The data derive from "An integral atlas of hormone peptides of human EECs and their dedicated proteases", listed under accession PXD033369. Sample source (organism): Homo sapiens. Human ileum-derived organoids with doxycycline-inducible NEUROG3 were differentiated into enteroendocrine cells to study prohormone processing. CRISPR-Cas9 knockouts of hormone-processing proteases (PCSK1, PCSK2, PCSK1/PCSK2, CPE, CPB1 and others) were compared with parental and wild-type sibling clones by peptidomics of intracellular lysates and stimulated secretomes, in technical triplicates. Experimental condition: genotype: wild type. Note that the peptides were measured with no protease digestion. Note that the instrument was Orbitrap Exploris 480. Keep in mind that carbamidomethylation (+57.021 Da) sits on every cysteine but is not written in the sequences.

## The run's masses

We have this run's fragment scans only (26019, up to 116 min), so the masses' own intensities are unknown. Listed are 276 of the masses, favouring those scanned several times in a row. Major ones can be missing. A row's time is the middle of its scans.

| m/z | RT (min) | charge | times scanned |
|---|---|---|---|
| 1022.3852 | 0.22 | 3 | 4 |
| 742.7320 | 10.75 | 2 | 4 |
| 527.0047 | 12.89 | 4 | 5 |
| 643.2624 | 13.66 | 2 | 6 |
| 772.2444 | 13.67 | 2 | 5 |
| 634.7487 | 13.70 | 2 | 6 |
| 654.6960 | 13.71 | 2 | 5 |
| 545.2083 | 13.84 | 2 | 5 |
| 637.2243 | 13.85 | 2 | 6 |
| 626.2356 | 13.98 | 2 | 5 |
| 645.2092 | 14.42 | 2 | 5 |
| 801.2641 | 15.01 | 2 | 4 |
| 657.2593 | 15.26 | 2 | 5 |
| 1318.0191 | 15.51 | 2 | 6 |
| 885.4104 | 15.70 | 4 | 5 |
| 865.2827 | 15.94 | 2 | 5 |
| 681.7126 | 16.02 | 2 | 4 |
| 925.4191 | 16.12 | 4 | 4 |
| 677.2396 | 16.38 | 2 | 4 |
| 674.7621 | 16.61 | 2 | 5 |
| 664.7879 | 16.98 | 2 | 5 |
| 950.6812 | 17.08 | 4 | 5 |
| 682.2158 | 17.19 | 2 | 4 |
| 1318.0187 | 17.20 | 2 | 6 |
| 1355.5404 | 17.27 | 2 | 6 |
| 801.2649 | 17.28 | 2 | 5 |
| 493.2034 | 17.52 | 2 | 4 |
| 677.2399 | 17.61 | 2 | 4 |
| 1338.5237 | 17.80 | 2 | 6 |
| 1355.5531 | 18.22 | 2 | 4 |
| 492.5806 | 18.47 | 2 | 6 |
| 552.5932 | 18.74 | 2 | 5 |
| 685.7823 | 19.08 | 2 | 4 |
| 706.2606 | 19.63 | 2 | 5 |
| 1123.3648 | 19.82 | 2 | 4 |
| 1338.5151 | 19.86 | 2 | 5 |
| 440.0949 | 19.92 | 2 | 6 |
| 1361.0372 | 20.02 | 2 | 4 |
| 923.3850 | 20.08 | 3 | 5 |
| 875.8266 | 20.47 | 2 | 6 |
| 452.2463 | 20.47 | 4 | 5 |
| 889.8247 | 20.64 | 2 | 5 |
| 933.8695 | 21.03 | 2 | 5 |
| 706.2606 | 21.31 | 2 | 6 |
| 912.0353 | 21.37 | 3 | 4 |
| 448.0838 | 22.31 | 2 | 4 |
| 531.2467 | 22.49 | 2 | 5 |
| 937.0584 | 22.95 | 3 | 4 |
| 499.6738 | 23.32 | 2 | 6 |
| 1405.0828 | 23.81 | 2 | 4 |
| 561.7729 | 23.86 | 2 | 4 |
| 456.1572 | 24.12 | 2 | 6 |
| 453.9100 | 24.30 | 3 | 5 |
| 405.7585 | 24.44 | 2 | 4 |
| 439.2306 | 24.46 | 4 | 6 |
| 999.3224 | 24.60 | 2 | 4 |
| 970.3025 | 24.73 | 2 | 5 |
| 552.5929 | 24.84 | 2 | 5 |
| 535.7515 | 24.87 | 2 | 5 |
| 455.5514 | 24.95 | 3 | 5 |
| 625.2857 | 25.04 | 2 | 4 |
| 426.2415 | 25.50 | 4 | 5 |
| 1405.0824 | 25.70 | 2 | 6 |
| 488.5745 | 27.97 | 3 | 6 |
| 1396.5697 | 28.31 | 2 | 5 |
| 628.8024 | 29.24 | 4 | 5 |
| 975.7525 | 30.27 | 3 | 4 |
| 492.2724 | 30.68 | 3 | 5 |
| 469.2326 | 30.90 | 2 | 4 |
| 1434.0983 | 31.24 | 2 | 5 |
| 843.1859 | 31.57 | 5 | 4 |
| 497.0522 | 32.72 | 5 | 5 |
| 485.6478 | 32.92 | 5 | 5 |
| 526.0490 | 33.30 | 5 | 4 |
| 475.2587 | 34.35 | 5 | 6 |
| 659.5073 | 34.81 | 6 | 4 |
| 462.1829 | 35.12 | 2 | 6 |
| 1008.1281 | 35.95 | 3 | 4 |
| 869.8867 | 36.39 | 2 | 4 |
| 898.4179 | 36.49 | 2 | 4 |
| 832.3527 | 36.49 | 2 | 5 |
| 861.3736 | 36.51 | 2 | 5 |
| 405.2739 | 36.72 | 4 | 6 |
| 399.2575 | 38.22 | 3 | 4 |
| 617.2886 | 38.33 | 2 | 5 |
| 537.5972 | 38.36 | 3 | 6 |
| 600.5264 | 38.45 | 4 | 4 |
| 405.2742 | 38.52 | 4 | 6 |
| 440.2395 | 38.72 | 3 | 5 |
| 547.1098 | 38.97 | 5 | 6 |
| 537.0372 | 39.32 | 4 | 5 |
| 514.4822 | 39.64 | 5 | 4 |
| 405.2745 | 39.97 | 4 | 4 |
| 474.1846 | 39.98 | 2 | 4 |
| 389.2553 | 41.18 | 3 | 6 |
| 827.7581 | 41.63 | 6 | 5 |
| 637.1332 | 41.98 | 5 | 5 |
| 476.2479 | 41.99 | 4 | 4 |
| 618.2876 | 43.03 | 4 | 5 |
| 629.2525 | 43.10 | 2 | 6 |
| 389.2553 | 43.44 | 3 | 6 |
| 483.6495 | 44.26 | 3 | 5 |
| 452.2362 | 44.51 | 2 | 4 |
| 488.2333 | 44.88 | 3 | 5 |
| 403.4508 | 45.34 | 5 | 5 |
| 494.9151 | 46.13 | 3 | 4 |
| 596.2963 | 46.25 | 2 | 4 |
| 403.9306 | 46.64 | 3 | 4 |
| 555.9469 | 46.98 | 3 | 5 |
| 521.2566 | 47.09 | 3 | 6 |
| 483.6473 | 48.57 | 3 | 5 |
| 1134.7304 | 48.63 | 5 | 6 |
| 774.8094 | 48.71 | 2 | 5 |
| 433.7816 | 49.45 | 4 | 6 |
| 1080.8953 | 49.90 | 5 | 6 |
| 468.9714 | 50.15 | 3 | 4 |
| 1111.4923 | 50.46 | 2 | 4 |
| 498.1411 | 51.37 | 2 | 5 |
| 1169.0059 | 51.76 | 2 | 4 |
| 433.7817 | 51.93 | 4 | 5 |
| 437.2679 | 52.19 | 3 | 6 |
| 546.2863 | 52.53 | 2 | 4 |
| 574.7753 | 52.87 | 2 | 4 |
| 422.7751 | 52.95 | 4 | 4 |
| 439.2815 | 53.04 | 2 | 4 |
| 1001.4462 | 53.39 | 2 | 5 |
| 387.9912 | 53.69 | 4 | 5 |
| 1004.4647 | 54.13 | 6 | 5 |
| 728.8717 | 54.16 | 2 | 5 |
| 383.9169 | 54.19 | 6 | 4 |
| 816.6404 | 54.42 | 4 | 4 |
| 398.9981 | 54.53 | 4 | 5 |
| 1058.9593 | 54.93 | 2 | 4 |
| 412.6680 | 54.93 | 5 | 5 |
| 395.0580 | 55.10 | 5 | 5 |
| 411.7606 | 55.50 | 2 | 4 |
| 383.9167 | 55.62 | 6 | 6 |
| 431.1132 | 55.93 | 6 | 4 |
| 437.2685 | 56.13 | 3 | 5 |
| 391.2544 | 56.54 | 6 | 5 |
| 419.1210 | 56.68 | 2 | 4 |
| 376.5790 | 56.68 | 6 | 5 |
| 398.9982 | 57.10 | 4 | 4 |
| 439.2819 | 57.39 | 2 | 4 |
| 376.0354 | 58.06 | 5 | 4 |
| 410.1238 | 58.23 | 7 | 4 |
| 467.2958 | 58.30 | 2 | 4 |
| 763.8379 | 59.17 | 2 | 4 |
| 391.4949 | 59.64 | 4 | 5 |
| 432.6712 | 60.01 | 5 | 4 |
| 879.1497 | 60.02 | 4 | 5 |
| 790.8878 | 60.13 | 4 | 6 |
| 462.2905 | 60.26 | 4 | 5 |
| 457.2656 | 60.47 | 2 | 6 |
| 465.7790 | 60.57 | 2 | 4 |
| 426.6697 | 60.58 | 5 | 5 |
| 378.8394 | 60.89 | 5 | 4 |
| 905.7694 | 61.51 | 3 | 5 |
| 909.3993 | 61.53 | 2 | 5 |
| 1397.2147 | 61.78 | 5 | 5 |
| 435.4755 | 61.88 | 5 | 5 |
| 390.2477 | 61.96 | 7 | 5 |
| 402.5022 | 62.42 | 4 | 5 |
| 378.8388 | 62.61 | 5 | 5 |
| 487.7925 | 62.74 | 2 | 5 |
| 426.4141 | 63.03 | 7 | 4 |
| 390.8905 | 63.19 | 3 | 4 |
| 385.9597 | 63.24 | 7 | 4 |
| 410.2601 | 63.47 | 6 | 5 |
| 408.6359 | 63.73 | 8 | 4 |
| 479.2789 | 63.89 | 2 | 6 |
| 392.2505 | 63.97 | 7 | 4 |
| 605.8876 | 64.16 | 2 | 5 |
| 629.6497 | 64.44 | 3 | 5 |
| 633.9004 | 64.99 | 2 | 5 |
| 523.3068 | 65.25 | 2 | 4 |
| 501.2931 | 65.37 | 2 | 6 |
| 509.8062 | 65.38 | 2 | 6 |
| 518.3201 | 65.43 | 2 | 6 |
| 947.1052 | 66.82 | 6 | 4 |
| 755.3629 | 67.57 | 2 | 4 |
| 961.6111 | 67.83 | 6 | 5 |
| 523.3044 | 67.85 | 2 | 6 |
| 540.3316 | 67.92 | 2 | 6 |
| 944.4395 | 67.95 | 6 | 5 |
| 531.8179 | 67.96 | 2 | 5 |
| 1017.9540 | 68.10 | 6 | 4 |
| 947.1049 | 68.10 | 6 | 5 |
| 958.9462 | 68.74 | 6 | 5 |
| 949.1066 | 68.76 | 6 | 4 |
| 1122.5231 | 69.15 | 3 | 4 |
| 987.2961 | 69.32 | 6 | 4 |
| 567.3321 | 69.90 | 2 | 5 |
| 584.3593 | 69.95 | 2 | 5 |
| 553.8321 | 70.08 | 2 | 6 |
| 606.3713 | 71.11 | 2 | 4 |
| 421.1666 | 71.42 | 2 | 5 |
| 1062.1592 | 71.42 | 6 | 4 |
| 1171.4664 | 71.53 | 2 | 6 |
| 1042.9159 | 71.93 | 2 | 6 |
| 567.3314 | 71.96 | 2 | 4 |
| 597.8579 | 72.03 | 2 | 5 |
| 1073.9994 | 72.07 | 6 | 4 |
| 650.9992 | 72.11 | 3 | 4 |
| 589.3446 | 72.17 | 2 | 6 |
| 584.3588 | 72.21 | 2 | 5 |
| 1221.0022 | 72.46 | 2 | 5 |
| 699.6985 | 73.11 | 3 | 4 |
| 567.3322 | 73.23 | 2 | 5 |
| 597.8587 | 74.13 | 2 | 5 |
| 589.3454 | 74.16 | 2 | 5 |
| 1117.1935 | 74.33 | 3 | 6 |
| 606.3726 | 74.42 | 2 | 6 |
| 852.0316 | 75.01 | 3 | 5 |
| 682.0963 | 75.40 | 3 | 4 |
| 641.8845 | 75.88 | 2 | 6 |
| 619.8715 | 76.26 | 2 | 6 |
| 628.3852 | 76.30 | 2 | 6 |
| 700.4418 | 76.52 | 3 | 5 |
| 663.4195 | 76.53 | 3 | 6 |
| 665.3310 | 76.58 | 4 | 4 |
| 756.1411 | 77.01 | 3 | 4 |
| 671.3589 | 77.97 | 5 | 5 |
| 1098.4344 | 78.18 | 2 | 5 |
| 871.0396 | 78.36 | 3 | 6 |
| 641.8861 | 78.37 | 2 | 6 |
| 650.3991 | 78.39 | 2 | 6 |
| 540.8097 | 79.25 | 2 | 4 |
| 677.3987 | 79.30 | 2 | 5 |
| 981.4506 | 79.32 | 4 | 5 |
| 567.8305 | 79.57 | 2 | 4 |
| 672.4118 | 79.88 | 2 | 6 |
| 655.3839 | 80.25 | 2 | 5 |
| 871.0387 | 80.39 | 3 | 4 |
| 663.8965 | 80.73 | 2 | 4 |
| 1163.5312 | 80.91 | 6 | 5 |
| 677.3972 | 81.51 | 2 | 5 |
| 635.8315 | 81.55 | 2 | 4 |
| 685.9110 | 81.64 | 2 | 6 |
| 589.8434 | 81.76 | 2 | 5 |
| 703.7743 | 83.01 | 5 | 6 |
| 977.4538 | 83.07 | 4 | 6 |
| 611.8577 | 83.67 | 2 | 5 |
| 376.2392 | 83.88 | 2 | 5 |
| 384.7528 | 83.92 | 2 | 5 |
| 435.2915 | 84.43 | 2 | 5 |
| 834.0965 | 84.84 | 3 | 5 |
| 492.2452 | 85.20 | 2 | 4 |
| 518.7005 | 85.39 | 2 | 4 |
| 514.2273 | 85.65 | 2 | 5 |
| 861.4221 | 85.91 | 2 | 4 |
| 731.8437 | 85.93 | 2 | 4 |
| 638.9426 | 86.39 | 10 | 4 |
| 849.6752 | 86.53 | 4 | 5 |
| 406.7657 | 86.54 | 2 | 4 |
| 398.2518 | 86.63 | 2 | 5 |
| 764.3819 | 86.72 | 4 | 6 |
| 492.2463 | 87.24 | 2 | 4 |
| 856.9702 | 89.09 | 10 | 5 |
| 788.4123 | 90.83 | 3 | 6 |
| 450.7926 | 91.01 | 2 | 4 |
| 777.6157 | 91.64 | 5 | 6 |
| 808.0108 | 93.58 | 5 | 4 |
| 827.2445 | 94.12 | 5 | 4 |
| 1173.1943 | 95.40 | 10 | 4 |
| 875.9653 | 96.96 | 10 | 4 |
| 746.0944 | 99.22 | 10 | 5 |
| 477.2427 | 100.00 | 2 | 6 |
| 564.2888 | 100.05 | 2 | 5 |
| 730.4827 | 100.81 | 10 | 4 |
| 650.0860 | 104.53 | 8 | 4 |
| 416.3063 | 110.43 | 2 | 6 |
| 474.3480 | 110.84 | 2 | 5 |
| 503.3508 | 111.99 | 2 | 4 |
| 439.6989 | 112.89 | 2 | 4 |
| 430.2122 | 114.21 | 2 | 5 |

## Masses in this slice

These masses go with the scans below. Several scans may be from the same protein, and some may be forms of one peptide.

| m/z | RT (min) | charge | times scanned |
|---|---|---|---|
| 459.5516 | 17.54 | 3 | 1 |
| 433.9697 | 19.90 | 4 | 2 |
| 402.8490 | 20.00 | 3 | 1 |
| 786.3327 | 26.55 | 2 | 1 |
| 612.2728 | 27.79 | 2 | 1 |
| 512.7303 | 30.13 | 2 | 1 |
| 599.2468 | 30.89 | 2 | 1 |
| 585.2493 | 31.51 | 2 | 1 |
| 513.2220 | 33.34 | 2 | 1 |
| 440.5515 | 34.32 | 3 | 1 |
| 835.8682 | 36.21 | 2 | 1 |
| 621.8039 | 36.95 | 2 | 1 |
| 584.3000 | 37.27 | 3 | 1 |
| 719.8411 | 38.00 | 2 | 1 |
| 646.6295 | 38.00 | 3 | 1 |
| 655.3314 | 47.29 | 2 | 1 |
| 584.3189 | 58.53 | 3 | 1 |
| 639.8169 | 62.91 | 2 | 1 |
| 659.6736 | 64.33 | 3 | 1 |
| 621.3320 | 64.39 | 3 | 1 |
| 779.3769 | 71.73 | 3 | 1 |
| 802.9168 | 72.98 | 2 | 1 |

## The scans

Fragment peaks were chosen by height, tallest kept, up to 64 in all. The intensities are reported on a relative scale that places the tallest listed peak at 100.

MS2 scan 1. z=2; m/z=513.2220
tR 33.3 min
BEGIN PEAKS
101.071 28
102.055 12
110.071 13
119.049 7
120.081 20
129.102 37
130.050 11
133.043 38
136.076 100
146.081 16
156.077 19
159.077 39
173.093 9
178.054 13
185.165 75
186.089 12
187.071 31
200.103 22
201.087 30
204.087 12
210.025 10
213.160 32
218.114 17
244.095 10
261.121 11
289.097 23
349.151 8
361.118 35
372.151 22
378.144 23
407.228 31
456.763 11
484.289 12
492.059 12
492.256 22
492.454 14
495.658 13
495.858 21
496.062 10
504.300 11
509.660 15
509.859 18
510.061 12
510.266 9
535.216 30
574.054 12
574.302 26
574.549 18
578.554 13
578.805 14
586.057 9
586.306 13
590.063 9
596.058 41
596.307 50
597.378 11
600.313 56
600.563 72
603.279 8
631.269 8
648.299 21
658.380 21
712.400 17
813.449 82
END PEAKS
Top hit: DAGQYLCQA - confident
Protein: Polymeric immunoglobulin receptor (PIGR, P01833)
Identified fragments: 101.071 [imm Q], 133.043 [imm C(cam)], 136.076 [imm Y], 159.077 [a2], 187.071 [b2], 200.103 [y2-18], 201.087 [y2-17], 218.114 [y2], 244.095 [b3], 349.151 [internal-GQY], 361.118 [y3-17], 372.151 [b4], 378.144 [y3], 535.216 [b5], 631.269 [b6-17], 648.299 [b6]

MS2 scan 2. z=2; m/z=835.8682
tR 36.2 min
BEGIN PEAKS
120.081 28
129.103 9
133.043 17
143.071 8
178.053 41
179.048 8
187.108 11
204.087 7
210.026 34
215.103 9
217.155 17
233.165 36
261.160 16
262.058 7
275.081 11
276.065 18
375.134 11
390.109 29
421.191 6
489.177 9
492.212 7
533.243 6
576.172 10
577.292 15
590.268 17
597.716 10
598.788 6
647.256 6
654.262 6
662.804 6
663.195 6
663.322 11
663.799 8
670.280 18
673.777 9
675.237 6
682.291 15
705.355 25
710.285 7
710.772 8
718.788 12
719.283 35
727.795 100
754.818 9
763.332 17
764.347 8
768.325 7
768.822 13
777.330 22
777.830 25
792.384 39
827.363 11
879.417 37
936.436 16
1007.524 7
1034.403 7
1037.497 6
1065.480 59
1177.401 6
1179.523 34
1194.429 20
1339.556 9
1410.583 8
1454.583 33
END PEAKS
Top hit: FLCRQSSGENCDVV - confident
Protein: Polymeric immunoglobulin receptor (PIGR, P01833)
Identified fragments: 120.081 [imm F], 133.043 [imm C(cam)], 187.108 [internal-DV-28], 215.103 [internal-DV], 217.155 [y2], 233.165 [a2], 261.160 [b2], 275.081 [internal-NC], 276.065 [internal-CD], 375.134 [internal-CDV], 390.109 [internal-NCD], 421.191 [b3], 489.177 [internal-NCDV], 492.212 [y4], 533.243 [b9^2], 577.292 [b4], 590.268 [b10^2], 670.280 [b11^2], 705.355 [b5], 718.788 [b12-18^2], 719.283 [b12-17^2], 727.795 [b12^2], 768.325 [b13-18^2], 768.822 [b13-17^2], 777.330 [b13^2], 777.830 [b13^2 iso1], 792.384 [b6], 827.363 [precursor-17^2], 879.417 [b7], 936.436 [b8], 1065.480 [b9], 1179.523 [b10], 1339.556 [b11], 1410.583 [y12], 1454.583 [b12]

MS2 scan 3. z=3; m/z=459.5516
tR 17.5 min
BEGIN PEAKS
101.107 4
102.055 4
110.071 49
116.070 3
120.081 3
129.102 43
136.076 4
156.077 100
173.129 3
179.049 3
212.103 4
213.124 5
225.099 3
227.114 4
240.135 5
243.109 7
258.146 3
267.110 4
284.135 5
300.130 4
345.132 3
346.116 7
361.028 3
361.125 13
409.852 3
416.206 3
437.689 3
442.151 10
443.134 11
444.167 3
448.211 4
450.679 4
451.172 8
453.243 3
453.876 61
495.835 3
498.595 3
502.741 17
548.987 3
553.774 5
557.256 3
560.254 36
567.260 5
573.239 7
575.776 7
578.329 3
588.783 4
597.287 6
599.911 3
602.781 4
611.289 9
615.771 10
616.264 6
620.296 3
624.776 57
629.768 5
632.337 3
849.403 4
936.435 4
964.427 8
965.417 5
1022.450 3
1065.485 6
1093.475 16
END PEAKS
Top hit: KEDAGRYLCGAH - confident
Protein: Polymeric immunoglobulin receptor (PIGR, P01833)
Identified fragments: 101.107 [a1], 102.055 [imm E], 110.071 [imm H], 136.076 [imm Y], 156.077 [y1], 227.114 [y2], 240.135 [b2-18], 258.146 [b2], 284.135 [y3], 444.167 [y4], 453.876 [precursor-17^3], 502.741 [y9^2], 557.256 [y5], 560.254 [y10^2], 567.260 [b10-17^2], 575.776 [b10^2], 602.781 [b11-17^2], 611.289 [b11^2], 615.771 [y11-18^2], 616.264 [y11-17^2], 624.776 [y11^2]

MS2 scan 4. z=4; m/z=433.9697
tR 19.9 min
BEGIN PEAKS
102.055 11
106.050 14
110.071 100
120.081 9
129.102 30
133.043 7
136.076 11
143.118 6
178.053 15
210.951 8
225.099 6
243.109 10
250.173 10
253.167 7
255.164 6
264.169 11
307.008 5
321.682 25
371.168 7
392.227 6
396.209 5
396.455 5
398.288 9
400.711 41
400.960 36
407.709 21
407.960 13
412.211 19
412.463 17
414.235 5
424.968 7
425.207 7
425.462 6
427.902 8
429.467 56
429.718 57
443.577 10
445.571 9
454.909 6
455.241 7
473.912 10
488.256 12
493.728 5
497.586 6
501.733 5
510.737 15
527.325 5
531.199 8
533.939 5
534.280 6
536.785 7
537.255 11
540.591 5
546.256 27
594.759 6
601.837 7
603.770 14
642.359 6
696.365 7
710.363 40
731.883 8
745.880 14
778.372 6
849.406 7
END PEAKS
Top hit: LRKEDAGRYLCGAHS - confident
Protein: Polymeric immunoglobulin receptor (PIGR, P01833)
Identified fragments: 102.055 [imm E], 106.050 [y1], 110.071 [imm H], 133.043 [imm C(cam)], 136.076 [imm Y], 225.099 [y2-18], 243.109 [y2], 253.167 [b2-17], 255.164 [b4-18^2], 264.169 [b4^2], 321.682 [b5^2], 371.168 [y4], 398.288 [b3], 429.467 [precursor-18^4], 429.718 [precursor-17^4], 454.909 [b11^3], 455.241 [b11^3 iso1], 473.912 [b12^3], 497.586 [b13^3], 501.733 [y9-18^2], 510.737 [y9^2], 527.325 [b4], 531.199 [y5], 536.785 [b9-17^2], 537.255 [y10-18^2], 540.591 [y14^3], 546.256 [y10^2], 594.759 [y11-18^2], 601.837 [b10^2], 603.770 [y11^2], 642.359 [b5], 696.365 [b6-17], 710.363 [b12^2], 745.880 [b13^2]

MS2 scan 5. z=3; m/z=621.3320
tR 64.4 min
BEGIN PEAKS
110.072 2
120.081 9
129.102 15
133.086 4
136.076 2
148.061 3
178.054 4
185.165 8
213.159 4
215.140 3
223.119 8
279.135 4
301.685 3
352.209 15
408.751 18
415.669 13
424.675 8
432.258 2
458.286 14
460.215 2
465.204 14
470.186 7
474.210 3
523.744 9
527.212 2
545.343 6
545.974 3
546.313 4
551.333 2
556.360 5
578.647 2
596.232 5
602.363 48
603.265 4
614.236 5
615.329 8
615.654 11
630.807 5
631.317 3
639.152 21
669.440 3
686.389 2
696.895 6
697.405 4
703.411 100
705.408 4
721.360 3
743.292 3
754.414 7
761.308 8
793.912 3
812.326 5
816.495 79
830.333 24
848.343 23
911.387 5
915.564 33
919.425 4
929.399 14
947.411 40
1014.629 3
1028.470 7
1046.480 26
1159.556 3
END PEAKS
Top hit: (pyro)-QDKDGSFSVVITGLRKE - fairly confident
Protein: Polymeric immunoglobulin receptor (PIGR, P01833)
Identified fragments: 120.081 [imm F], 148.061 [y1], 185.165 [internal-VI-28], 213.159 [internal-VI], 215.140 [internal-IT], 301.685 [y5^2], 352.209 [y6^2], 408.751 [y7^2], 415.669 [b8-18^2], 424.675 [b8^2], 432.258 [y3], 458.286 [y8^2], 465.204 [b9-18^2], 470.186 [b4], 474.210 [b9^2], 523.744 [b10^2], 527.212 [b5], 545.343 [y4], 545.974 [y15^3], 546.313 [y15^3 iso1], 551.333 [y10^2], 596.232 [b6-18], 602.363 [y5], 614.236 [b6], 615.329 [precursor-18^3], 615.654 [precursor-17^3], 630.807 [b12^2], 686.389 [y6-17], 696.895 [y13^2], 703.411 [y6], 754.414 [y14^2], 761.308 [b7], 793.912 [b15^2], 816.495 [y7], 830.333 [b8-18], 848.343 [b8], 915.564 [y8], 929.399 [b9-18], 947.411 [b9], 1014.629 [y9], 1028.470 [b10-18], 1046.480 [b10], 1159.556 [b11]

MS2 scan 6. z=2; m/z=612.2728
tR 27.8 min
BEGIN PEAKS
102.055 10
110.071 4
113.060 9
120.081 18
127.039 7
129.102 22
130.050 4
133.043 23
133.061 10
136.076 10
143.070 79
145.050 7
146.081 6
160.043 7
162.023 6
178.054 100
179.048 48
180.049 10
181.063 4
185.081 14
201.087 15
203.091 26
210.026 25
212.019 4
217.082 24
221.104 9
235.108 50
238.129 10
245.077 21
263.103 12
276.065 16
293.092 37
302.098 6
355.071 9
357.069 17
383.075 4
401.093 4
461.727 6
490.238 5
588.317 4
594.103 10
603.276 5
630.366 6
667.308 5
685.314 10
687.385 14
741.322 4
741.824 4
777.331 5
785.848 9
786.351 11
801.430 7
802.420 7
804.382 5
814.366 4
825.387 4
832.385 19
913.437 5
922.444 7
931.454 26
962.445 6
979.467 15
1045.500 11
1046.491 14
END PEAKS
Top hit: DEGPSKAFVNC - confident
Protein: Polymeric immunoglobulin receptor (PIGR, P01833)
Identified fragments: 102.055 [imm E], 120.081 [imm F], 133.043 [imm C(cam)], 179.048 [y1], 217.082 [a2], 245.077 [b2], 276.065 [y2-17], 293.092 [y2], 302.098 [b3], 461.727 [y8^2], 490.238 [y9^2], 630.366 [internal-PSKAFV], 667.308 [b7-18], 685.314 [b7], 814.366 [b8-18], 825.387 [y7], 832.385 [b8], 913.437 [b9-18], 922.444 [y8], 931.454 [b9], 962.445 [y9-17], 979.467 [y9], 1045.500 [b10]

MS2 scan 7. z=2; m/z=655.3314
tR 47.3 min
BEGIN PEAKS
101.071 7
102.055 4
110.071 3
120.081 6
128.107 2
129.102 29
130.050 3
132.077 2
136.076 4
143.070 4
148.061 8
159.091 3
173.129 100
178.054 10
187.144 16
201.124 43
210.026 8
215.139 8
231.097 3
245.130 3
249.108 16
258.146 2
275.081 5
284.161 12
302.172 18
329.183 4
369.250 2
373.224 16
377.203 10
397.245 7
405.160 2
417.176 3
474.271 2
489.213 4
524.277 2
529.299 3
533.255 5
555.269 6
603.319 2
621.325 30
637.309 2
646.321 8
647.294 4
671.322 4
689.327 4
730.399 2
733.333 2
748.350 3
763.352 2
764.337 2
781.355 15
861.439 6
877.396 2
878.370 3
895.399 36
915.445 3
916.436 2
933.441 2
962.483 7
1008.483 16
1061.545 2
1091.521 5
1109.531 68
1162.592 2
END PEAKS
Top hit: TVTINCPFKTE - confident
Protein: Polymeric immunoglobulin receptor (PIGR, P01833)
Identified fragments: 102.055 [imm E], 120.081 [imm F], 130.050 [y1-18], 148.061 [y1], 173.129 [a2], 187.144 [internal-TI-28], 201.124 [b2], 215.139 [internal-TI], 231.097 [y2-18], 245.130 [internal-PF], 249.108 [y2], 275.081 [internal-NC], 284.161 [b3-18], 302.172 [b3], 329.183 [internal-TIN], 373.224 [internal-PFK], 377.203 [y3], 397.245 [b4-18], 405.160 [internal-CPF], 474.271 [internal-PFKT], 489.213 [internal-TINC], 524.277 [y4], 529.299 [b5], 533.255 [internal-CPFK], 555.269 [y9^2], 603.319 [y5-18], 621.325 [y5], 646.321 [precursor-18^2], 671.322 [b6-18], 689.327 [b6], 763.352 [y6-18], 781.355 [y6], 877.396 [y7-18], 878.370 [y7-17], 895.399 [y7], 915.445 [b8-18], 1008.483 [y8], 1061.545 [b9], 1091.521 [y9-18], 1109.531 [y9], 1162.592 [b10]

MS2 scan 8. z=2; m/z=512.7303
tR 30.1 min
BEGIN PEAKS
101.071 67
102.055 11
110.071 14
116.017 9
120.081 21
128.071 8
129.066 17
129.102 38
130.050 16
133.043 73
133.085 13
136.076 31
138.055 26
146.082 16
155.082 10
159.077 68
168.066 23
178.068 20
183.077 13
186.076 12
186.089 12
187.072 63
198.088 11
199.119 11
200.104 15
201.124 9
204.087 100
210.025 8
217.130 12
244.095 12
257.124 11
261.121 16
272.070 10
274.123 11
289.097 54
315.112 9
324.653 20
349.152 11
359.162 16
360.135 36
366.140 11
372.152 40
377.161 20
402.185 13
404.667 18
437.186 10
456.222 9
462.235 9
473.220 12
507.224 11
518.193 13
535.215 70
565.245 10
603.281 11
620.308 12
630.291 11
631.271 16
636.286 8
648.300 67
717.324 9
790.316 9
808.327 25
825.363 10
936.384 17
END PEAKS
Relative to scan 1, this peptide measures about 0.98 Da lighter. The peaks in common include scan 1's b2, b3, b4, b5 and b6. Moved by the same mass: scan 1's y2 to 217.130, y3 to 377.161.
Top hit: DAGQYLCQA-(amid) - confident
Protein: Polymeric immunoglobulin receptor (PIGR, P01833)
Identified fragments: 101.071 [imm Q], 133.043 [imm C(cam)], 136.076 [imm Y], 159.077 [a2], 187.072 [b2], 199.119 [y2-18], 200.104 [y2-17], 217.130 [y2], 244.095 [b3], 257.124 [internal-AGQ], 349.152 [internal-GQY], 360.135 [y3-17], 372.152 [b4], 377.161 [y3], 437.186 [internal-YLC], 462.235 [internal-GQYL], 473.220 [y4-17], 507.224 [a5], 518.193 [b5-17], 535.215 [b5], 565.245 [internal-QYLC], 620.308 [a6], 630.291 [b6-18], 631.271 [b6-17], 636.286 [y5-17], 648.300 [b6], 790.316 [b7-18], 808.327 [b7], 936.384 [b8]

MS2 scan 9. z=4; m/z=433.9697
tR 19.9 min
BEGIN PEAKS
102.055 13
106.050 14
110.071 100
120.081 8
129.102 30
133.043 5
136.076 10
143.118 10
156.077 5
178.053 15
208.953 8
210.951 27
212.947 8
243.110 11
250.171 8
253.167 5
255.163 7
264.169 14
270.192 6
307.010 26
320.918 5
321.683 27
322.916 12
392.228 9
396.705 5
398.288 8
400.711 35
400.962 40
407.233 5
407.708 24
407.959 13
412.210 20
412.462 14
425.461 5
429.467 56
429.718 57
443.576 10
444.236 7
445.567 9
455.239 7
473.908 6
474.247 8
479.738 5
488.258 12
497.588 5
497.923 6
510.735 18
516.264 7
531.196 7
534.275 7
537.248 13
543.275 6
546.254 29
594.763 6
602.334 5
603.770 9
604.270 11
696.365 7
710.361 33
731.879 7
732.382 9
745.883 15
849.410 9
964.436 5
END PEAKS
The same precursor as scan 4 and at about the same time. Shared peaks include that scan's b13^2, b13^3, y1, y2, y5, y9^2, y10^2 and y11^2.
Top hit: LRKEDAGRYLCGAHS - confident
Protein: Polymeric immunoglobulin receptor (PIGR, P01833)
Identified fragments: 102.055 [imm E], 106.050 [y1], 110.071 [imm H], 133.043 [imm C(cam)], 136.076 [imm Y], 243.110 [y2], 253.167 [b2-17], 255.163 [b4-18^2], 264.169 [b4^2], 270.192 [b2], 321.683 [b5^2], 398.288 [b3], 429.467 [precursor-18^4], 429.718 [precursor-17^4], 473.908 [b12^3], 474.247 [b12^3 iso1], 497.588 [b13^3], 497.923 [b13^3 iso1], 510.735 [y9^2], 531.196 [y5], 537.248 [y10-18^2], 543.275 [b14^3], 546.254 [y10^2], 594.763 [y11-18^2], 603.770 [y11^2], 604.270 [y11^2 iso1], 696.365 [b6-17], 710.361 [b12^2], 745.883 [b13^2]

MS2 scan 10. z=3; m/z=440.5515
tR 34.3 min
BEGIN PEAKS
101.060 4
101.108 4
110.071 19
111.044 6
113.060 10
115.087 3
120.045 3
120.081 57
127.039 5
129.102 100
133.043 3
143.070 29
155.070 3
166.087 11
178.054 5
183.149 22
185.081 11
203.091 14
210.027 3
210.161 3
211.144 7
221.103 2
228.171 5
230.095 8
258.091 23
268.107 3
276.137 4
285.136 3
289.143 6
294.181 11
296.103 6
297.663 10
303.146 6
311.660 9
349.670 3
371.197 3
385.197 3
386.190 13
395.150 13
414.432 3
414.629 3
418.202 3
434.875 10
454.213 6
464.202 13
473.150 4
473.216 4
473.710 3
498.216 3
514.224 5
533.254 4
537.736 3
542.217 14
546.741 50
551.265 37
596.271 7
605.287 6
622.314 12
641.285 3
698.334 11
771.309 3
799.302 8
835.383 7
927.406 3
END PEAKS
Top hit: KVPCHFPCKF - confident
Protein: Polymeric immunoglobulin receptor (PIGR, P01833)
Identified fragments: 101.108 [a1], 110.071 [imm H], 120.081 [imm F], 133.043 [imm C(cam)], 166.087 [y1], 210.161 [b2-18], 211.144 [b2-17], 228.171 [b2], 230.095 [internal-PC-28], 258.091 [internal-PC], 276.137 [y4^2], 285.136 [internal-HF], 294.181 [y2], 303.146 [b5-17^2], 311.660 [b5^2], 349.670 [y5^2], 385.197 [b6^2], 395.150 [internal-PCH], 418.202 [y6^2], 434.875 [precursor-17^3], 454.213 [y3], 498.216 [y7^2], 533.254 [y4-18], 542.217 [internal-PCHF], 546.741 [y8^2], 551.265 [y4], 596.271 [y9^2], 605.287 [b5-17], 622.314 [b5], 698.334 [y5], 799.302 [internal-PCHFPC]

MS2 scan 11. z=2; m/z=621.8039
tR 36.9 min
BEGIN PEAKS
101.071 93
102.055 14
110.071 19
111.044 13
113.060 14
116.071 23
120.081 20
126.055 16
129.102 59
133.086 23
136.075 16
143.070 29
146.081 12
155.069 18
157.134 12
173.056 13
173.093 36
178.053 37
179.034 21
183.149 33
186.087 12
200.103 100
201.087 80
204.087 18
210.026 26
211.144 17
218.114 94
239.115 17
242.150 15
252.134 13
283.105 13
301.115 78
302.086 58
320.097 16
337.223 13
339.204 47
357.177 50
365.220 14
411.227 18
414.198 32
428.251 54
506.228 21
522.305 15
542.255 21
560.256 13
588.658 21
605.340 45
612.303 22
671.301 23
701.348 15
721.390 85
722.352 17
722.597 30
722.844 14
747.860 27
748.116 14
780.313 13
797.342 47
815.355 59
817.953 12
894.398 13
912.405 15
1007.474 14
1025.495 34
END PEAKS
Top hit: DGQLQEGSPIQA - confident
Protein: Polymeric immunoglobulin receptor (PIGR, P01833)
Identified fragments: 101.071 [imm Q], 102.055 [imm E], 173.056 [b2], 200.103 [y2-18], 201.087 [y2-17], 218.114 [y2], 283.105 [b3-18], 301.115 [b3], 339.204 [internal-PIQ], 411.227 [y4-17], 414.198 [b4], 428.251 [y4], 542.255 [b5], 671.301 [b6], 701.348 [y7], 797.342 [b8-18], 815.355 [b8], 894.398 [b9-18], 912.405 [b9], 1007.474 [b10-18], 1025.495 [b10]

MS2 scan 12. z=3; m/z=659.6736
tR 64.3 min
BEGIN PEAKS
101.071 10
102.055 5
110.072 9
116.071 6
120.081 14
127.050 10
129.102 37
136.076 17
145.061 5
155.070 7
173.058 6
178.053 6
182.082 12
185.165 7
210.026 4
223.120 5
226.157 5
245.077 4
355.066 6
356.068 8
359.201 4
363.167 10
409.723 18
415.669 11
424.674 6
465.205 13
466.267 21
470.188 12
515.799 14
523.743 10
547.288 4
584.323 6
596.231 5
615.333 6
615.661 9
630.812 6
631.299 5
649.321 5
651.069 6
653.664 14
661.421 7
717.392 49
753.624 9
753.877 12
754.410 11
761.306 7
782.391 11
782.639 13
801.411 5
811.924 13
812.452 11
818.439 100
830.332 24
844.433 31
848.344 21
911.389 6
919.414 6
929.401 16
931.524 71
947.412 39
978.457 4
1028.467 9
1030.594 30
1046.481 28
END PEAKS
Compared with scan 5, this peptide measures about 115.02 Da heavier. The peaks in common include that scan's b4, b7, b8, b8^2, b9, b10, b10^2 and b12^2. Moved by the same mass, divided by the ion's charge: scan 5's y3 to 547.288 (y4 here), y5 to 717.392 (y6 here), y5^2 to 359.201 (y6^2 here), y6 to 818.439 (y7 here), y6^2 to 409.723 (y7^2 here).
Top hit: (pyro)-QDKDGSFSVVITGLRKED - confident
Protein: Polymeric immunoglobulin receptor (PIGR, P01833)
Identified fragments: 101.071 [imm Q], 102.055 [imm E], 120.081 [imm F], 127.050 [internal-GS-18], 145.061 [internal-GS], 173.058 [internal-DG], 245.077 [y2-18], 359.201 [y6^2], 409.723 [y7^2], 415.669 [b8-18^2], 424.674 [b8^2], 465.205 [b9-18^2], 466.267 [y8^2], 470.188 [b4], 515.799 [y9^2], 523.743 [b10^2], 547.288 [y4], 596.231 [b6-18], 630.812 [b12^2], 653.664 [precursor-18^3], 717.392 [y6], 754.410 [y14^2], 761.306 [b7], 801.411 [y7-17], 811.924 [y15^2], 818.439 [y7], 830.332 [b8-18], 848.344 [b8], 919.414 [a9], 929.401 [b9-18], 931.524 [y8], 947.412 [b9], 1028.467 [b10-18], 1030.594 [y9], 1046.481 [b10]

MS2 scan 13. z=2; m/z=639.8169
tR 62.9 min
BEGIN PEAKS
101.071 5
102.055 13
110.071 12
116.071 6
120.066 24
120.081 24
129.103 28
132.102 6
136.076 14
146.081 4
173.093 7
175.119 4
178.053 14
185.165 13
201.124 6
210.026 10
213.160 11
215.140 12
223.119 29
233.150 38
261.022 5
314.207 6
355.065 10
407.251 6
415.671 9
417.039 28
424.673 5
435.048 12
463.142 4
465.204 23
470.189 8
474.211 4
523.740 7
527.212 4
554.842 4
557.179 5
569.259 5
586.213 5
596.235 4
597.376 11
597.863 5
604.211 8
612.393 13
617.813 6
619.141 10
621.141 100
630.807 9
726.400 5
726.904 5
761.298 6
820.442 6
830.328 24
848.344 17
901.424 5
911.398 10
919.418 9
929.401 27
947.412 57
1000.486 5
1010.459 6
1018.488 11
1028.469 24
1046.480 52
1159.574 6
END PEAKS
Relative to scan 5, this peptide measures about 583.35 Da lighter. The peaks in common include that scan's b5, b8, b8^2, b9, b9^2, b10, b10^2 and b11.
Top hit: (pyro)-QDKDGSFSVVIT - confident
Protein: Polymeric immunoglobulin receptor (PIGR, P01833)
Identified fragments: 101.071 [imm Q], 102.055 [y1-18], 120.066 [y1], 120.081 [imm F], 185.165 [internal-VI-28], 213.160 [internal-VI], 215.140 [y2-18], 233.150 [y2], 314.207 [y3-18], 415.671 [b8-18^2], 424.673 [b8^2], 465.204 [b9-18^2], 470.189 [b4], 474.211 [b9^2], 523.740 [b10^2], 527.212 [b5], 596.235 [b6-18], 630.807 [precursor-18^2], 830.328 [b8-18], 848.344 [b8], 919.418 [a9], 929.401 [b9-18], 947.412 [b9], 1018.488 [a10], 1028.469 [b10-18], 1046.480 [b10], 1159.574 [b11]

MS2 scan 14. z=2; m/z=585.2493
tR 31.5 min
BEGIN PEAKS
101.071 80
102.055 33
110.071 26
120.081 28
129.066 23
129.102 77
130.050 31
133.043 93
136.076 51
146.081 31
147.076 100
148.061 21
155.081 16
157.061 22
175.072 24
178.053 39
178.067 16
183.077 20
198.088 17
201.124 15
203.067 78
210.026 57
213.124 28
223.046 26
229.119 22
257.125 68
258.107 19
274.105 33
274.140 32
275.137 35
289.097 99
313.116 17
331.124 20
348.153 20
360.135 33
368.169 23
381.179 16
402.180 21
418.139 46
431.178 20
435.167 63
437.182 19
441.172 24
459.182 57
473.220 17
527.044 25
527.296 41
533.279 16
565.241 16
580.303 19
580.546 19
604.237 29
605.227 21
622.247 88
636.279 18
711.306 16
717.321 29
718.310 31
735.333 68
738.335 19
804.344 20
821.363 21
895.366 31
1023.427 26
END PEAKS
Top hit: SDAGQYLCQAG - confident
Protein: Polymeric immunoglobulin receptor (PIGR, P01833)
Identified fragments: 101.071 [imm Q], 129.066 [y2-18], 133.043 [imm C(cam)], 136.076 [imm Y], 147.076 [y2], 175.072 [a2], 203.067 [b2], 257.125 [y3-18], 258.107 [y3-17], 274.105 [b3], 275.137 [y3], 289.097 [internal-CQ], 313.116 [b4-18], 331.124 [b4], 360.135 [internal-CQA], 402.180 [internal-LCQ], 418.139 [y4-17], 435.167 [y4], 441.172 [b5-18], 459.182 [b5], 473.220 [internal-LCQA], 565.241 [internal-QYLC], 604.237 [b6-18], 605.227 [b6-17], 622.247 [b6], 711.306 [y6], 717.321 [b7-18], 718.310 [b7-17], 735.333 [b7], 895.366 [b8], 1023.427 [b9]

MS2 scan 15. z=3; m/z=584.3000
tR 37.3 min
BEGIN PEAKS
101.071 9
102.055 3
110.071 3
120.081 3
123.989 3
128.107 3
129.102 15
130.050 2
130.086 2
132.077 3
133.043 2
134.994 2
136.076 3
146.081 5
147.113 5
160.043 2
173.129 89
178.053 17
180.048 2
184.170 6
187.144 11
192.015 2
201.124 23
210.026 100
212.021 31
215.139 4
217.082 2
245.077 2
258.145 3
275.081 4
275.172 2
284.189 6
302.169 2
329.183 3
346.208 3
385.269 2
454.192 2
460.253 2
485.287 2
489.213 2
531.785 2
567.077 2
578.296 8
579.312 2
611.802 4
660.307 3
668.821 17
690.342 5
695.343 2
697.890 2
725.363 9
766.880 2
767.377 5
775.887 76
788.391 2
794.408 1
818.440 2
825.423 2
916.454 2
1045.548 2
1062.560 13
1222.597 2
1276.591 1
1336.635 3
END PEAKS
Compared with scan 7, the neutral mass is about 441.23 Da heavier. Shared peaks include that scan's b2 and b3. Shifted by that mass: scan 7's y2 to 690.342 (y6 here), y3 to 818.440 (y7 here), y5 to 1062.560 (y9 here), y6 to 1222.597 (y10 here), y7 to 1336.635 (y11 here).
Top hit: TVTINCPFKTENAQK - confident
Protein: Polymeric immunoglobulin receptor (PIGR, P01833)
Identified fragments: 101.071 [imm Q], 102.055 [imm E], 120.081 [imm F], 129.102 [y1-18], 130.086 [y1-17], 133.043 [imm C(cam)], 147.113 [y1], 173.129 [a2], 187.144 [internal-TI-28], 201.124 [b2], 215.139 [internal-TI], 258.145 [y2-17], 275.081 [internal-NC], 275.172 [y2], 302.169 [b3], 329.183 [y3-17], 346.208 [y3], 460.253 [y4], 489.213 [internal-TINC], 531.785 [y9^2], 578.296 [precursor-18^3], 611.802 [y10^2], 660.307 [y11-17^2], 668.821 [y11^2], 690.342 [y6], 725.363 [y12^2], 766.880 [y13-18^2], 767.377 [y13-17^2], 775.887 [y13^2], 818.440 [y7], 825.423 [y14^2], 1062.560 [y9], 1222.597 [y10], 1336.635 [y11]

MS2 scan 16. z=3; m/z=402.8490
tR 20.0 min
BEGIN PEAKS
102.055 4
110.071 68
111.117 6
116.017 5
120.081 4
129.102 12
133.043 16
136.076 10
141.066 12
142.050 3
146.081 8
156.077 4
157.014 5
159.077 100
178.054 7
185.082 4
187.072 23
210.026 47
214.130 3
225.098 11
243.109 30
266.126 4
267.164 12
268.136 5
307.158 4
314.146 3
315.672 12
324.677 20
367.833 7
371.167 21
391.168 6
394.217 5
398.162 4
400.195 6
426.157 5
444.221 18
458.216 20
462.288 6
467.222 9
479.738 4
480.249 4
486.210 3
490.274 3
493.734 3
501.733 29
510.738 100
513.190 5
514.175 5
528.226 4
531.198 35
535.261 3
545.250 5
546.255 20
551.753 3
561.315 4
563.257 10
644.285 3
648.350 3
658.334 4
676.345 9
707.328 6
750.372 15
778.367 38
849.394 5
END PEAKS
Against scan 4, the neutral mass is about 526.32 Da lighter. Shared peaks include that scan's y2, y4, y5, y9^2 and y10^2.
Top hit: DAGRYLCGAHS - confident
Protein: Polymeric immunoglobulin receptor (PIGR, P01833)
Identified fragments: 110.071 [imm H], 133.043 [imm C(cam)], 136.076 [imm Y], 159.077 [a2], 187.072 [b2], 214.130 [internal-GR], 225.098 [y2-18], 243.109 [y2], 266.126 [internal-GAH], 314.146 [y3], 371.167 [y4], 400.195 [b4], 426.157 [internal-CGAH], 490.274 [internal-GRYL], 501.733 [y9-18^2], 510.738 [y9^2], 513.190 [y5-18], 531.198 [y5], 535.261 [a5], 545.250 [b5-18], 546.255 [y10^2], 563.257 [b5], 644.285 [y6], 648.350 [a6], 658.334 [b6-18], 676.345 [b6]

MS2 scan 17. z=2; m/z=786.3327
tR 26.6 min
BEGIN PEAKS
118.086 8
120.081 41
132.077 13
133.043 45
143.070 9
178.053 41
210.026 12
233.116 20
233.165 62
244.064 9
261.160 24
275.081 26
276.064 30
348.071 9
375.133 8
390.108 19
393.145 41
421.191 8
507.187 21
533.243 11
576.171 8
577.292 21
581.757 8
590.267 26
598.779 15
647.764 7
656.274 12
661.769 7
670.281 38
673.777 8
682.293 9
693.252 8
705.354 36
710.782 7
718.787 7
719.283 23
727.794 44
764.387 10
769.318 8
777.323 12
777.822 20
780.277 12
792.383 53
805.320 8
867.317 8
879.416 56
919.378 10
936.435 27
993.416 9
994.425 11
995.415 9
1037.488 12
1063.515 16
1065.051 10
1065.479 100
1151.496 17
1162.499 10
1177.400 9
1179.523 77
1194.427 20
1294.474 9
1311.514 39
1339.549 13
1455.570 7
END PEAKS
Relative to scan 2, this peptide measures about 99.07 Da lighter. Shared peaks include that scan's b8, b9, b9^2, b10, b10^2, b11, b11^2 and b12^2. Shifted by that mass: scan 2's y2 to 118.086 (y1 here), y4 to 393.145 (y3 here), y12 to 1311.514 (y11 here).
Top hit: FLCRQSSGENCDV - confident
Protein: Polymeric immunoglobulin receptor (PIGR, P01833)
Identified fragments: 118.086 [y1], 120.081 [imm F], 133.043 [imm C(cam)], 233.116 [y2], 233.165 [a2], 261.160 [b2], 275.081 [internal-NC], 276.064 [internal-CD], 375.133 [y3-18], 390.108 [internal-NCD], 393.145 [y3], 421.191 [b3], 507.187 [y4], 533.243 [b9^2], 577.292 [b4], 581.757 [b10-17^2], 590.267 [b10^2], 661.769 [b11-17^2], 670.281 [b11^2], 693.252 [y6], 705.354 [b5], 718.787 [b12-18^2], 719.283 [b12-17^2], 727.794 [b12^2], 764.387 [a6], 777.323 [precursor-18^2], 777.822 [precursor-17^2], 780.277 [y7], 792.383 [b6], 867.317 [y8], 879.416 [b7], 936.435 [b8], 1037.488 [a9], 1065.479 [b9], 1162.499 [b10-17], 1179.523 [b10], 1294.474 [y11-17], 1311.514 [y11], 1339.549 [b11]

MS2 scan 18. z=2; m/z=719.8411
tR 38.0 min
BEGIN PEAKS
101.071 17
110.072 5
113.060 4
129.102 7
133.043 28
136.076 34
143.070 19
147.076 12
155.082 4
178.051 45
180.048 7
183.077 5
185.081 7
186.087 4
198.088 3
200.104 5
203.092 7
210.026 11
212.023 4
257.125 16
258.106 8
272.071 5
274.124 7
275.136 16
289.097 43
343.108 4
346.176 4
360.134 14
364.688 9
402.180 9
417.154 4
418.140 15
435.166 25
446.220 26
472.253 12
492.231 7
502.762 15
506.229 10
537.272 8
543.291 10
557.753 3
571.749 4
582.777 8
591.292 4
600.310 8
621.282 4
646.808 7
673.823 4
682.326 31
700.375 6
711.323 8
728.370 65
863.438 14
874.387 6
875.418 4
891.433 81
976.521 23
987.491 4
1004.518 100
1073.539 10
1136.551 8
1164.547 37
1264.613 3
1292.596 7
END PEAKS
Against scan 14, the neutral mass is about 269.18 Da heavier. Recurring here: that scan's y2, y3 and y4. Moved by the same mass: scan 14's b2 to 472.253 (b4 here), b3 to 543.291 (b5 here), b4 to 600.310 (b6 here), b5 to 728.370 (b7 here), b6 to 891.433 (b8 here).
Top hit: RLSDAGQYLCQAG - confident
Protein: Polymeric immunoglobulin receptor (PIGR, P01833)
Identified fragments: 101.071 [imm Q], 133.043 [imm C(cam)], 136.076 [imm Y], 147.076 [y2], 186.087 [internal-GQ], 200.104 [internal-QA], 257.125 [y3-18], 258.106 [y3-17], 274.124 [internal-LC], 275.136 [y3], 289.097 [internal-CQ], 360.134 [internal-CQA], 364.688 [b7^2], 402.180 [internal-LCQ], 417.154 [y4-18], 418.140 [y4-17], 435.166 [y4], 446.220 [b8^2], 472.253 [b4], 502.762 [b9^2], 543.291 [b5], 582.777 [b10^2], 600.310 [b6], 646.808 [b11^2], 682.326 [b12^2], 700.375 [a7], 728.370 [b7], 863.438 [a8], 891.433 [b8], 976.521 [a9], 987.491 [b9-17], 1004.518 [b9], 1136.551 [a10], 1164.547 [b10], 1264.613 [a11], 1292.596 [b11]

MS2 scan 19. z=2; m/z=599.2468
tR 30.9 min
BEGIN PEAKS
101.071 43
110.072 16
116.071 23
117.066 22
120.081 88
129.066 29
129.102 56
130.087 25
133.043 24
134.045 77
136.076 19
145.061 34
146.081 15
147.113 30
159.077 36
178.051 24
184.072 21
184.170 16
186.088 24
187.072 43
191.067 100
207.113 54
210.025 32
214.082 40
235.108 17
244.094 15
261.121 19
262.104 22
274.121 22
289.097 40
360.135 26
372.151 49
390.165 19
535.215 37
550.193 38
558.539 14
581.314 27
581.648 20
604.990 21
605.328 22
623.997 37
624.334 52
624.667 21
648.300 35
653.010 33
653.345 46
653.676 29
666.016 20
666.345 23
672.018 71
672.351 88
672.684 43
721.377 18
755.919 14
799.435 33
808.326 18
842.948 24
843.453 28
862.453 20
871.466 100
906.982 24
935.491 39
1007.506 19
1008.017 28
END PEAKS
Compared with scan 1, the neutral mass is about 172.05 Da heavier. Shared peaks include that scan's b2, b3, b4, b5 and b6. Shifted by that mass: scan 1's y2 to 390.165 (y4 here), y3 to 550.193 (y5 here).
Top hit: DAGQYLCQAGD - confident
Protein: Polymeric immunoglobulin receptor (PIGR, P01833)
Identified fragments: 101.071 [imm Q], 133.043 [imm C(cam)], 134.045 [y1], 136.076 [imm Y], 159.077 [a2], 187.072 [b2], 191.067 [y2], 244.094 [b3], 262.104 [y3], 360.135 [internal-CQA], 372.151 [b4], 390.165 [y4], 535.215 [b5], 550.193 [y5], 648.300 [b6], 808.326 [b7]

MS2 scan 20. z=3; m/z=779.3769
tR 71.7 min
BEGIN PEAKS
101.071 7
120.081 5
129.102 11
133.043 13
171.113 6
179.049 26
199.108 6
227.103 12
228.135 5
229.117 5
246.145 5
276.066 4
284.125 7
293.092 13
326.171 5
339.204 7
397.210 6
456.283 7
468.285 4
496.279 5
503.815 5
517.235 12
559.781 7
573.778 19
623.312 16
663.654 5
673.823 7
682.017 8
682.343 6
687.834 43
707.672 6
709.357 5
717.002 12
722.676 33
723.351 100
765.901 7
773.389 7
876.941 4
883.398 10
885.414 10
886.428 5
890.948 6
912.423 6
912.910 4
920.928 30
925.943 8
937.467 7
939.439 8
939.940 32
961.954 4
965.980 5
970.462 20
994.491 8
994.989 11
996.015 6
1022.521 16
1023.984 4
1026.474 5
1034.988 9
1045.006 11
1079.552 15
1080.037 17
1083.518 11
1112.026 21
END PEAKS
Top hit: LGPEVANVAKFLCRQSSGENC - fairly confident
Protein: Polymeric immunoglobulin receptor (PIGR, P01833)
Identified fragments: 101.071 [imm Q], 120.081 [imm F], 133.043 [imm C(cam)], 171.113 [b2], 179.049 [y1], 276.066 [y2-17], 284.125 [internal-GPE], 293.092 [y2], 326.171 [internal-PEV], 397.210 [b4], 468.285 [a5], 496.279 [b5], 722.676 [y19^3], 885.414 [y15^2], 912.423 [y16-17^2], 920.928 [y16^2], 961.954 [y17-17^2], 970.462 [y17^2], 1022.521 [b19^2], 1026.474 [y18-17^2], 1034.988 [y18^2], 1079.552 [b20^2], 1083.518 [y19^2], 1112.026 [y20^2]

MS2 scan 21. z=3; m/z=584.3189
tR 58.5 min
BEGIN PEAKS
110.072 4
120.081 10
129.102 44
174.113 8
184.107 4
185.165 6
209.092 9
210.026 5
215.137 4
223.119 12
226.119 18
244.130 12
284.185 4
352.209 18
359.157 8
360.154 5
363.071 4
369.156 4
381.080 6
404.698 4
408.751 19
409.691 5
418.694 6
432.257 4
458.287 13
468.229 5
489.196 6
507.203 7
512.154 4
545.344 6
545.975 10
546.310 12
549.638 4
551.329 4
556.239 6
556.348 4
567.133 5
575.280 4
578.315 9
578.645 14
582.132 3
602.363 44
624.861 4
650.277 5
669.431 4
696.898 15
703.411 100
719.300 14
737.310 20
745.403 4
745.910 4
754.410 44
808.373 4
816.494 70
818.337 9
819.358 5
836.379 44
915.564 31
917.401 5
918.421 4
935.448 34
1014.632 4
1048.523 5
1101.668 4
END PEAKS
Against scan 5, this peptide measures about 111.04 Da lighter. The peaks in common include that scan's y7, y7^2, y8, y8^2, y9, y13^2, y14^2 and y15^3. Moved by the same mass, divided by the ion's charge: that scan's b7 to 650.277 (b6 here), b8 to 737.310 (b7 here), b8^2 to 369.156 (b7^2 here), b9 to 836.379 (b8 here), b9^2 to 418.694 (b8^2 here).
Top hit: DKDGSFSVVITGLRKE - fairly confident
Protein: Polymeric immunoglobulin receptor (PIGR, P01833)
Identified fragments: 120.081 [imm F], 215.137 [internal-IT], 226.119 [b2-18], 244.130 [b2], 352.209 [y6^2], 359.157 [b3], 360.154 [b7-18^2], 369.156 [b7^2], 408.751 [y7^2], 409.691 [b8-18^2], 418.694 [b8^2], 432.257 [y3], 458.287 [y8^2], 468.229 [b9^2], 545.344 [y4], 545.975 [y15^3], 546.310 [y15^3 iso1], 578.315 [precursor-18^3], 578.645 [precursor-17^3], 602.363 [y5], 650.277 [b6], 696.898 [y13^2], 703.411 [y6], 719.300 [b7-18], 737.310 [b7], 745.403 [y14-18^2], 745.910 [y14-18^2 iso1], 754.410 [y14^2], 816.494 [y7], 819.358 [b8-17], 836.379 [b8], 915.564 [y8], 918.421 [b9-17], 935.448 [b9], 1014.632 [y9], 1048.523 [b10], 1101.668 [y10]

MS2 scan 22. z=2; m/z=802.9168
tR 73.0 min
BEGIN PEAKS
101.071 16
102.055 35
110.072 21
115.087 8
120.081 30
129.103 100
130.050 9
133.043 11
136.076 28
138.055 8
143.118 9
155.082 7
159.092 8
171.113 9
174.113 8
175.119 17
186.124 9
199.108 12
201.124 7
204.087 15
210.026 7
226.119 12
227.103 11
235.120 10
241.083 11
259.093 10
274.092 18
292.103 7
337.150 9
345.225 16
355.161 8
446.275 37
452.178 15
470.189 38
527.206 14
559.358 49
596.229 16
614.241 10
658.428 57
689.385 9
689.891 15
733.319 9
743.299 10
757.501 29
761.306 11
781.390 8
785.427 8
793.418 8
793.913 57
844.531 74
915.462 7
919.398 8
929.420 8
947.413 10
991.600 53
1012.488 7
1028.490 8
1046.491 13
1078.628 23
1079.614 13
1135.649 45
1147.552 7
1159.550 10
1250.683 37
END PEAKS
Relative to scan 5, this peptide measures about 257.16 Da lighter. Shared peaks include scan 5's b4, b5, b6, b7, b9, b10 and b11.
Top hit: (pyro)-QDKDGSFSVVITGLR - confident
Protein: Polymeric immunoglobulin receptor (PIGR, P01833)
Identified fragments: 101.071 [imm Q], 120.081 [imm F], 143.118 [internal-GL-28], 171.113 [internal-GL], 175.119 [y1], 337.150 [b3-18], 345.225 [y3], 355.161 [b3], 446.275 [y4], 452.178 [b4-18], 470.189 [b4], 527.206 [b5], 559.358 [y5], 596.229 [b6-18], 614.241 [b6], 658.428 [y6], 689.891 [y13^2], 733.319 [a7], 743.299 [b7-18], 757.501 [y7], 761.306 [b7], 793.913 [precursor-18^2], 844.531 [y8], 947.413 [b9], 991.600 [y9], 1046.491 [b10], 1078.628 [y10], 1135.649 [y11], 1159.550 [b11], 1250.683 [y12]

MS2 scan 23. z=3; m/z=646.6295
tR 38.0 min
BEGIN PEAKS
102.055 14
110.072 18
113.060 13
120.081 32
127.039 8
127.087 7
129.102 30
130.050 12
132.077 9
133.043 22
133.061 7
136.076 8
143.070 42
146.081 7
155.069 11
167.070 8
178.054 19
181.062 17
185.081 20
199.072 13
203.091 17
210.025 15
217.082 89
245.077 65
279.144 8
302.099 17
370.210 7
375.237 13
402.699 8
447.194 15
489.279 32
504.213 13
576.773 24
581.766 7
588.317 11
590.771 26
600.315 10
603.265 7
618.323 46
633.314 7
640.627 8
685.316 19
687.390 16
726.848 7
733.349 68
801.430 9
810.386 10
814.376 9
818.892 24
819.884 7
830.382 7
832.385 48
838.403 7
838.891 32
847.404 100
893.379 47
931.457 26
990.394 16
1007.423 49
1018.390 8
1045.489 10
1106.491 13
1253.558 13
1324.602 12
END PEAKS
Against scan 6, the neutral mass is about 714.34 Da heavier. Recurring here: that scan's b2, b3, b7, b8, b9 and b10. Shifted by that mass, divided by the ion's charge: scan 6's y1 to 893.379 (y7 here), y2 to 1007.423 (y8 here), y8^2 to 818.892 (y14^2 here), y9^2 to 847.404 (y15^2 here).
Top hit: DEGPSKAFVNCDENSRL - confident
Protein: Polymeric immunoglobulin receptor (PIGR, P01833)
Identified fragments: 102.055 [imm E], 120.081 [imm F], 133.043 [imm C(cam)], 217.082 [a2], 245.077 [b2], 302.099 [b3], 370.210 [internal-GPSK], 375.237 [y3], 447.194 [y7^2], 489.279 [y4], 504.213 [y8^2], 600.315 [y5-18], 603.265 [b11^2], 618.323 [y5], 640.627 [precursor-18^3], 685.316 [b7], 726.848 [y12^2], 733.349 [y6], 810.386 [y14-17^2], 814.376 [b8-18], 818.892 [y14^2], 832.385 [b8], 838.403 [y15-18^2], 838.891 [y15-17^2], 847.404 [y15^2], 893.379 [y7], 931.457 [b9], 990.394 [y8-17], 1007.423 [y8], 1045.489 [b10], 1106.491 [y9], 1253.558 [y10], 1324.602 [y11]

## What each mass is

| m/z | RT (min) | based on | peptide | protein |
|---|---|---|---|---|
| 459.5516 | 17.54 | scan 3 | KEDAGRYLCGAH | PIGR |
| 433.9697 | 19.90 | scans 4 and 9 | LRKEDAGRYLCGAHS | PIGR |
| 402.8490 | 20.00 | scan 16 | DAGRYLCGAHS | PIGR |
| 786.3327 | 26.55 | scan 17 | FLCRQSSGENCDV | PIGR |
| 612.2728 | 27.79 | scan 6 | DEGPSKAFVNC | PIGR |
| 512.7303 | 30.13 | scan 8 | DAGQYLCQA-(amid) | PIGR |
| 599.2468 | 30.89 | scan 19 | DAGQYLCQAGD | PIGR |
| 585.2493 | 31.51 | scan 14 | SDAGQYLCQAG | PIGR |
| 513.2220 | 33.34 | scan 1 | DAGQYLCQA | PIGR |
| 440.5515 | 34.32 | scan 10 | KVPCHFPCKF | PIGR |
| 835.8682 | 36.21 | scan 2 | FLCRQSSGENCDVV | PIGR |
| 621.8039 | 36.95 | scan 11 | DGQLQEGSPIQA | PIGR |
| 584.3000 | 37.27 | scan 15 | TVTINCPFKTENAQK | PIGR |
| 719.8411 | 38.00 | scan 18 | RLSDAGQYLCQAG | PIGR |
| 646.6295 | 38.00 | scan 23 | DEGPSKAFVNCDENSRL | PIGR |
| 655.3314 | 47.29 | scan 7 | TVTINCPFKTE | PIGR |
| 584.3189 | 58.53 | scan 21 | DKDGSFSVVITGLRKE | PIGR |
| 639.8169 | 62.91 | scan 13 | (pyro)-QDKDGSFSVVIT | PIGR |
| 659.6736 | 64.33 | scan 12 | (pyro)-QDKDGSFSVVITGLRKED | PIGR |
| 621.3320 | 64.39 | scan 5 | (pyro)-QDKDGSFSVVITGLRKE | PIGR |
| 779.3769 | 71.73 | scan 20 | LGPEVANVAKFLCRQSSGENC | PIGR |
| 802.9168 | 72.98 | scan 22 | (pyro)-QDKDGSFSVVITGLR | PIGR |

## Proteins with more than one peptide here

- Scans 1, 2, 3, 4, 5, 6, 7, 8, 9, 10, 11, 12, 13, 14, 15, 16, 17, 18, 19, 20, 21, 22 and 23: 21 peptides of Polymeric immunoglobulin receptor (PIGR, P01833). These scans cover residues 147-161, 211-224, 259-282, 302-341, 479-488 and 510-526 of its 764 residues.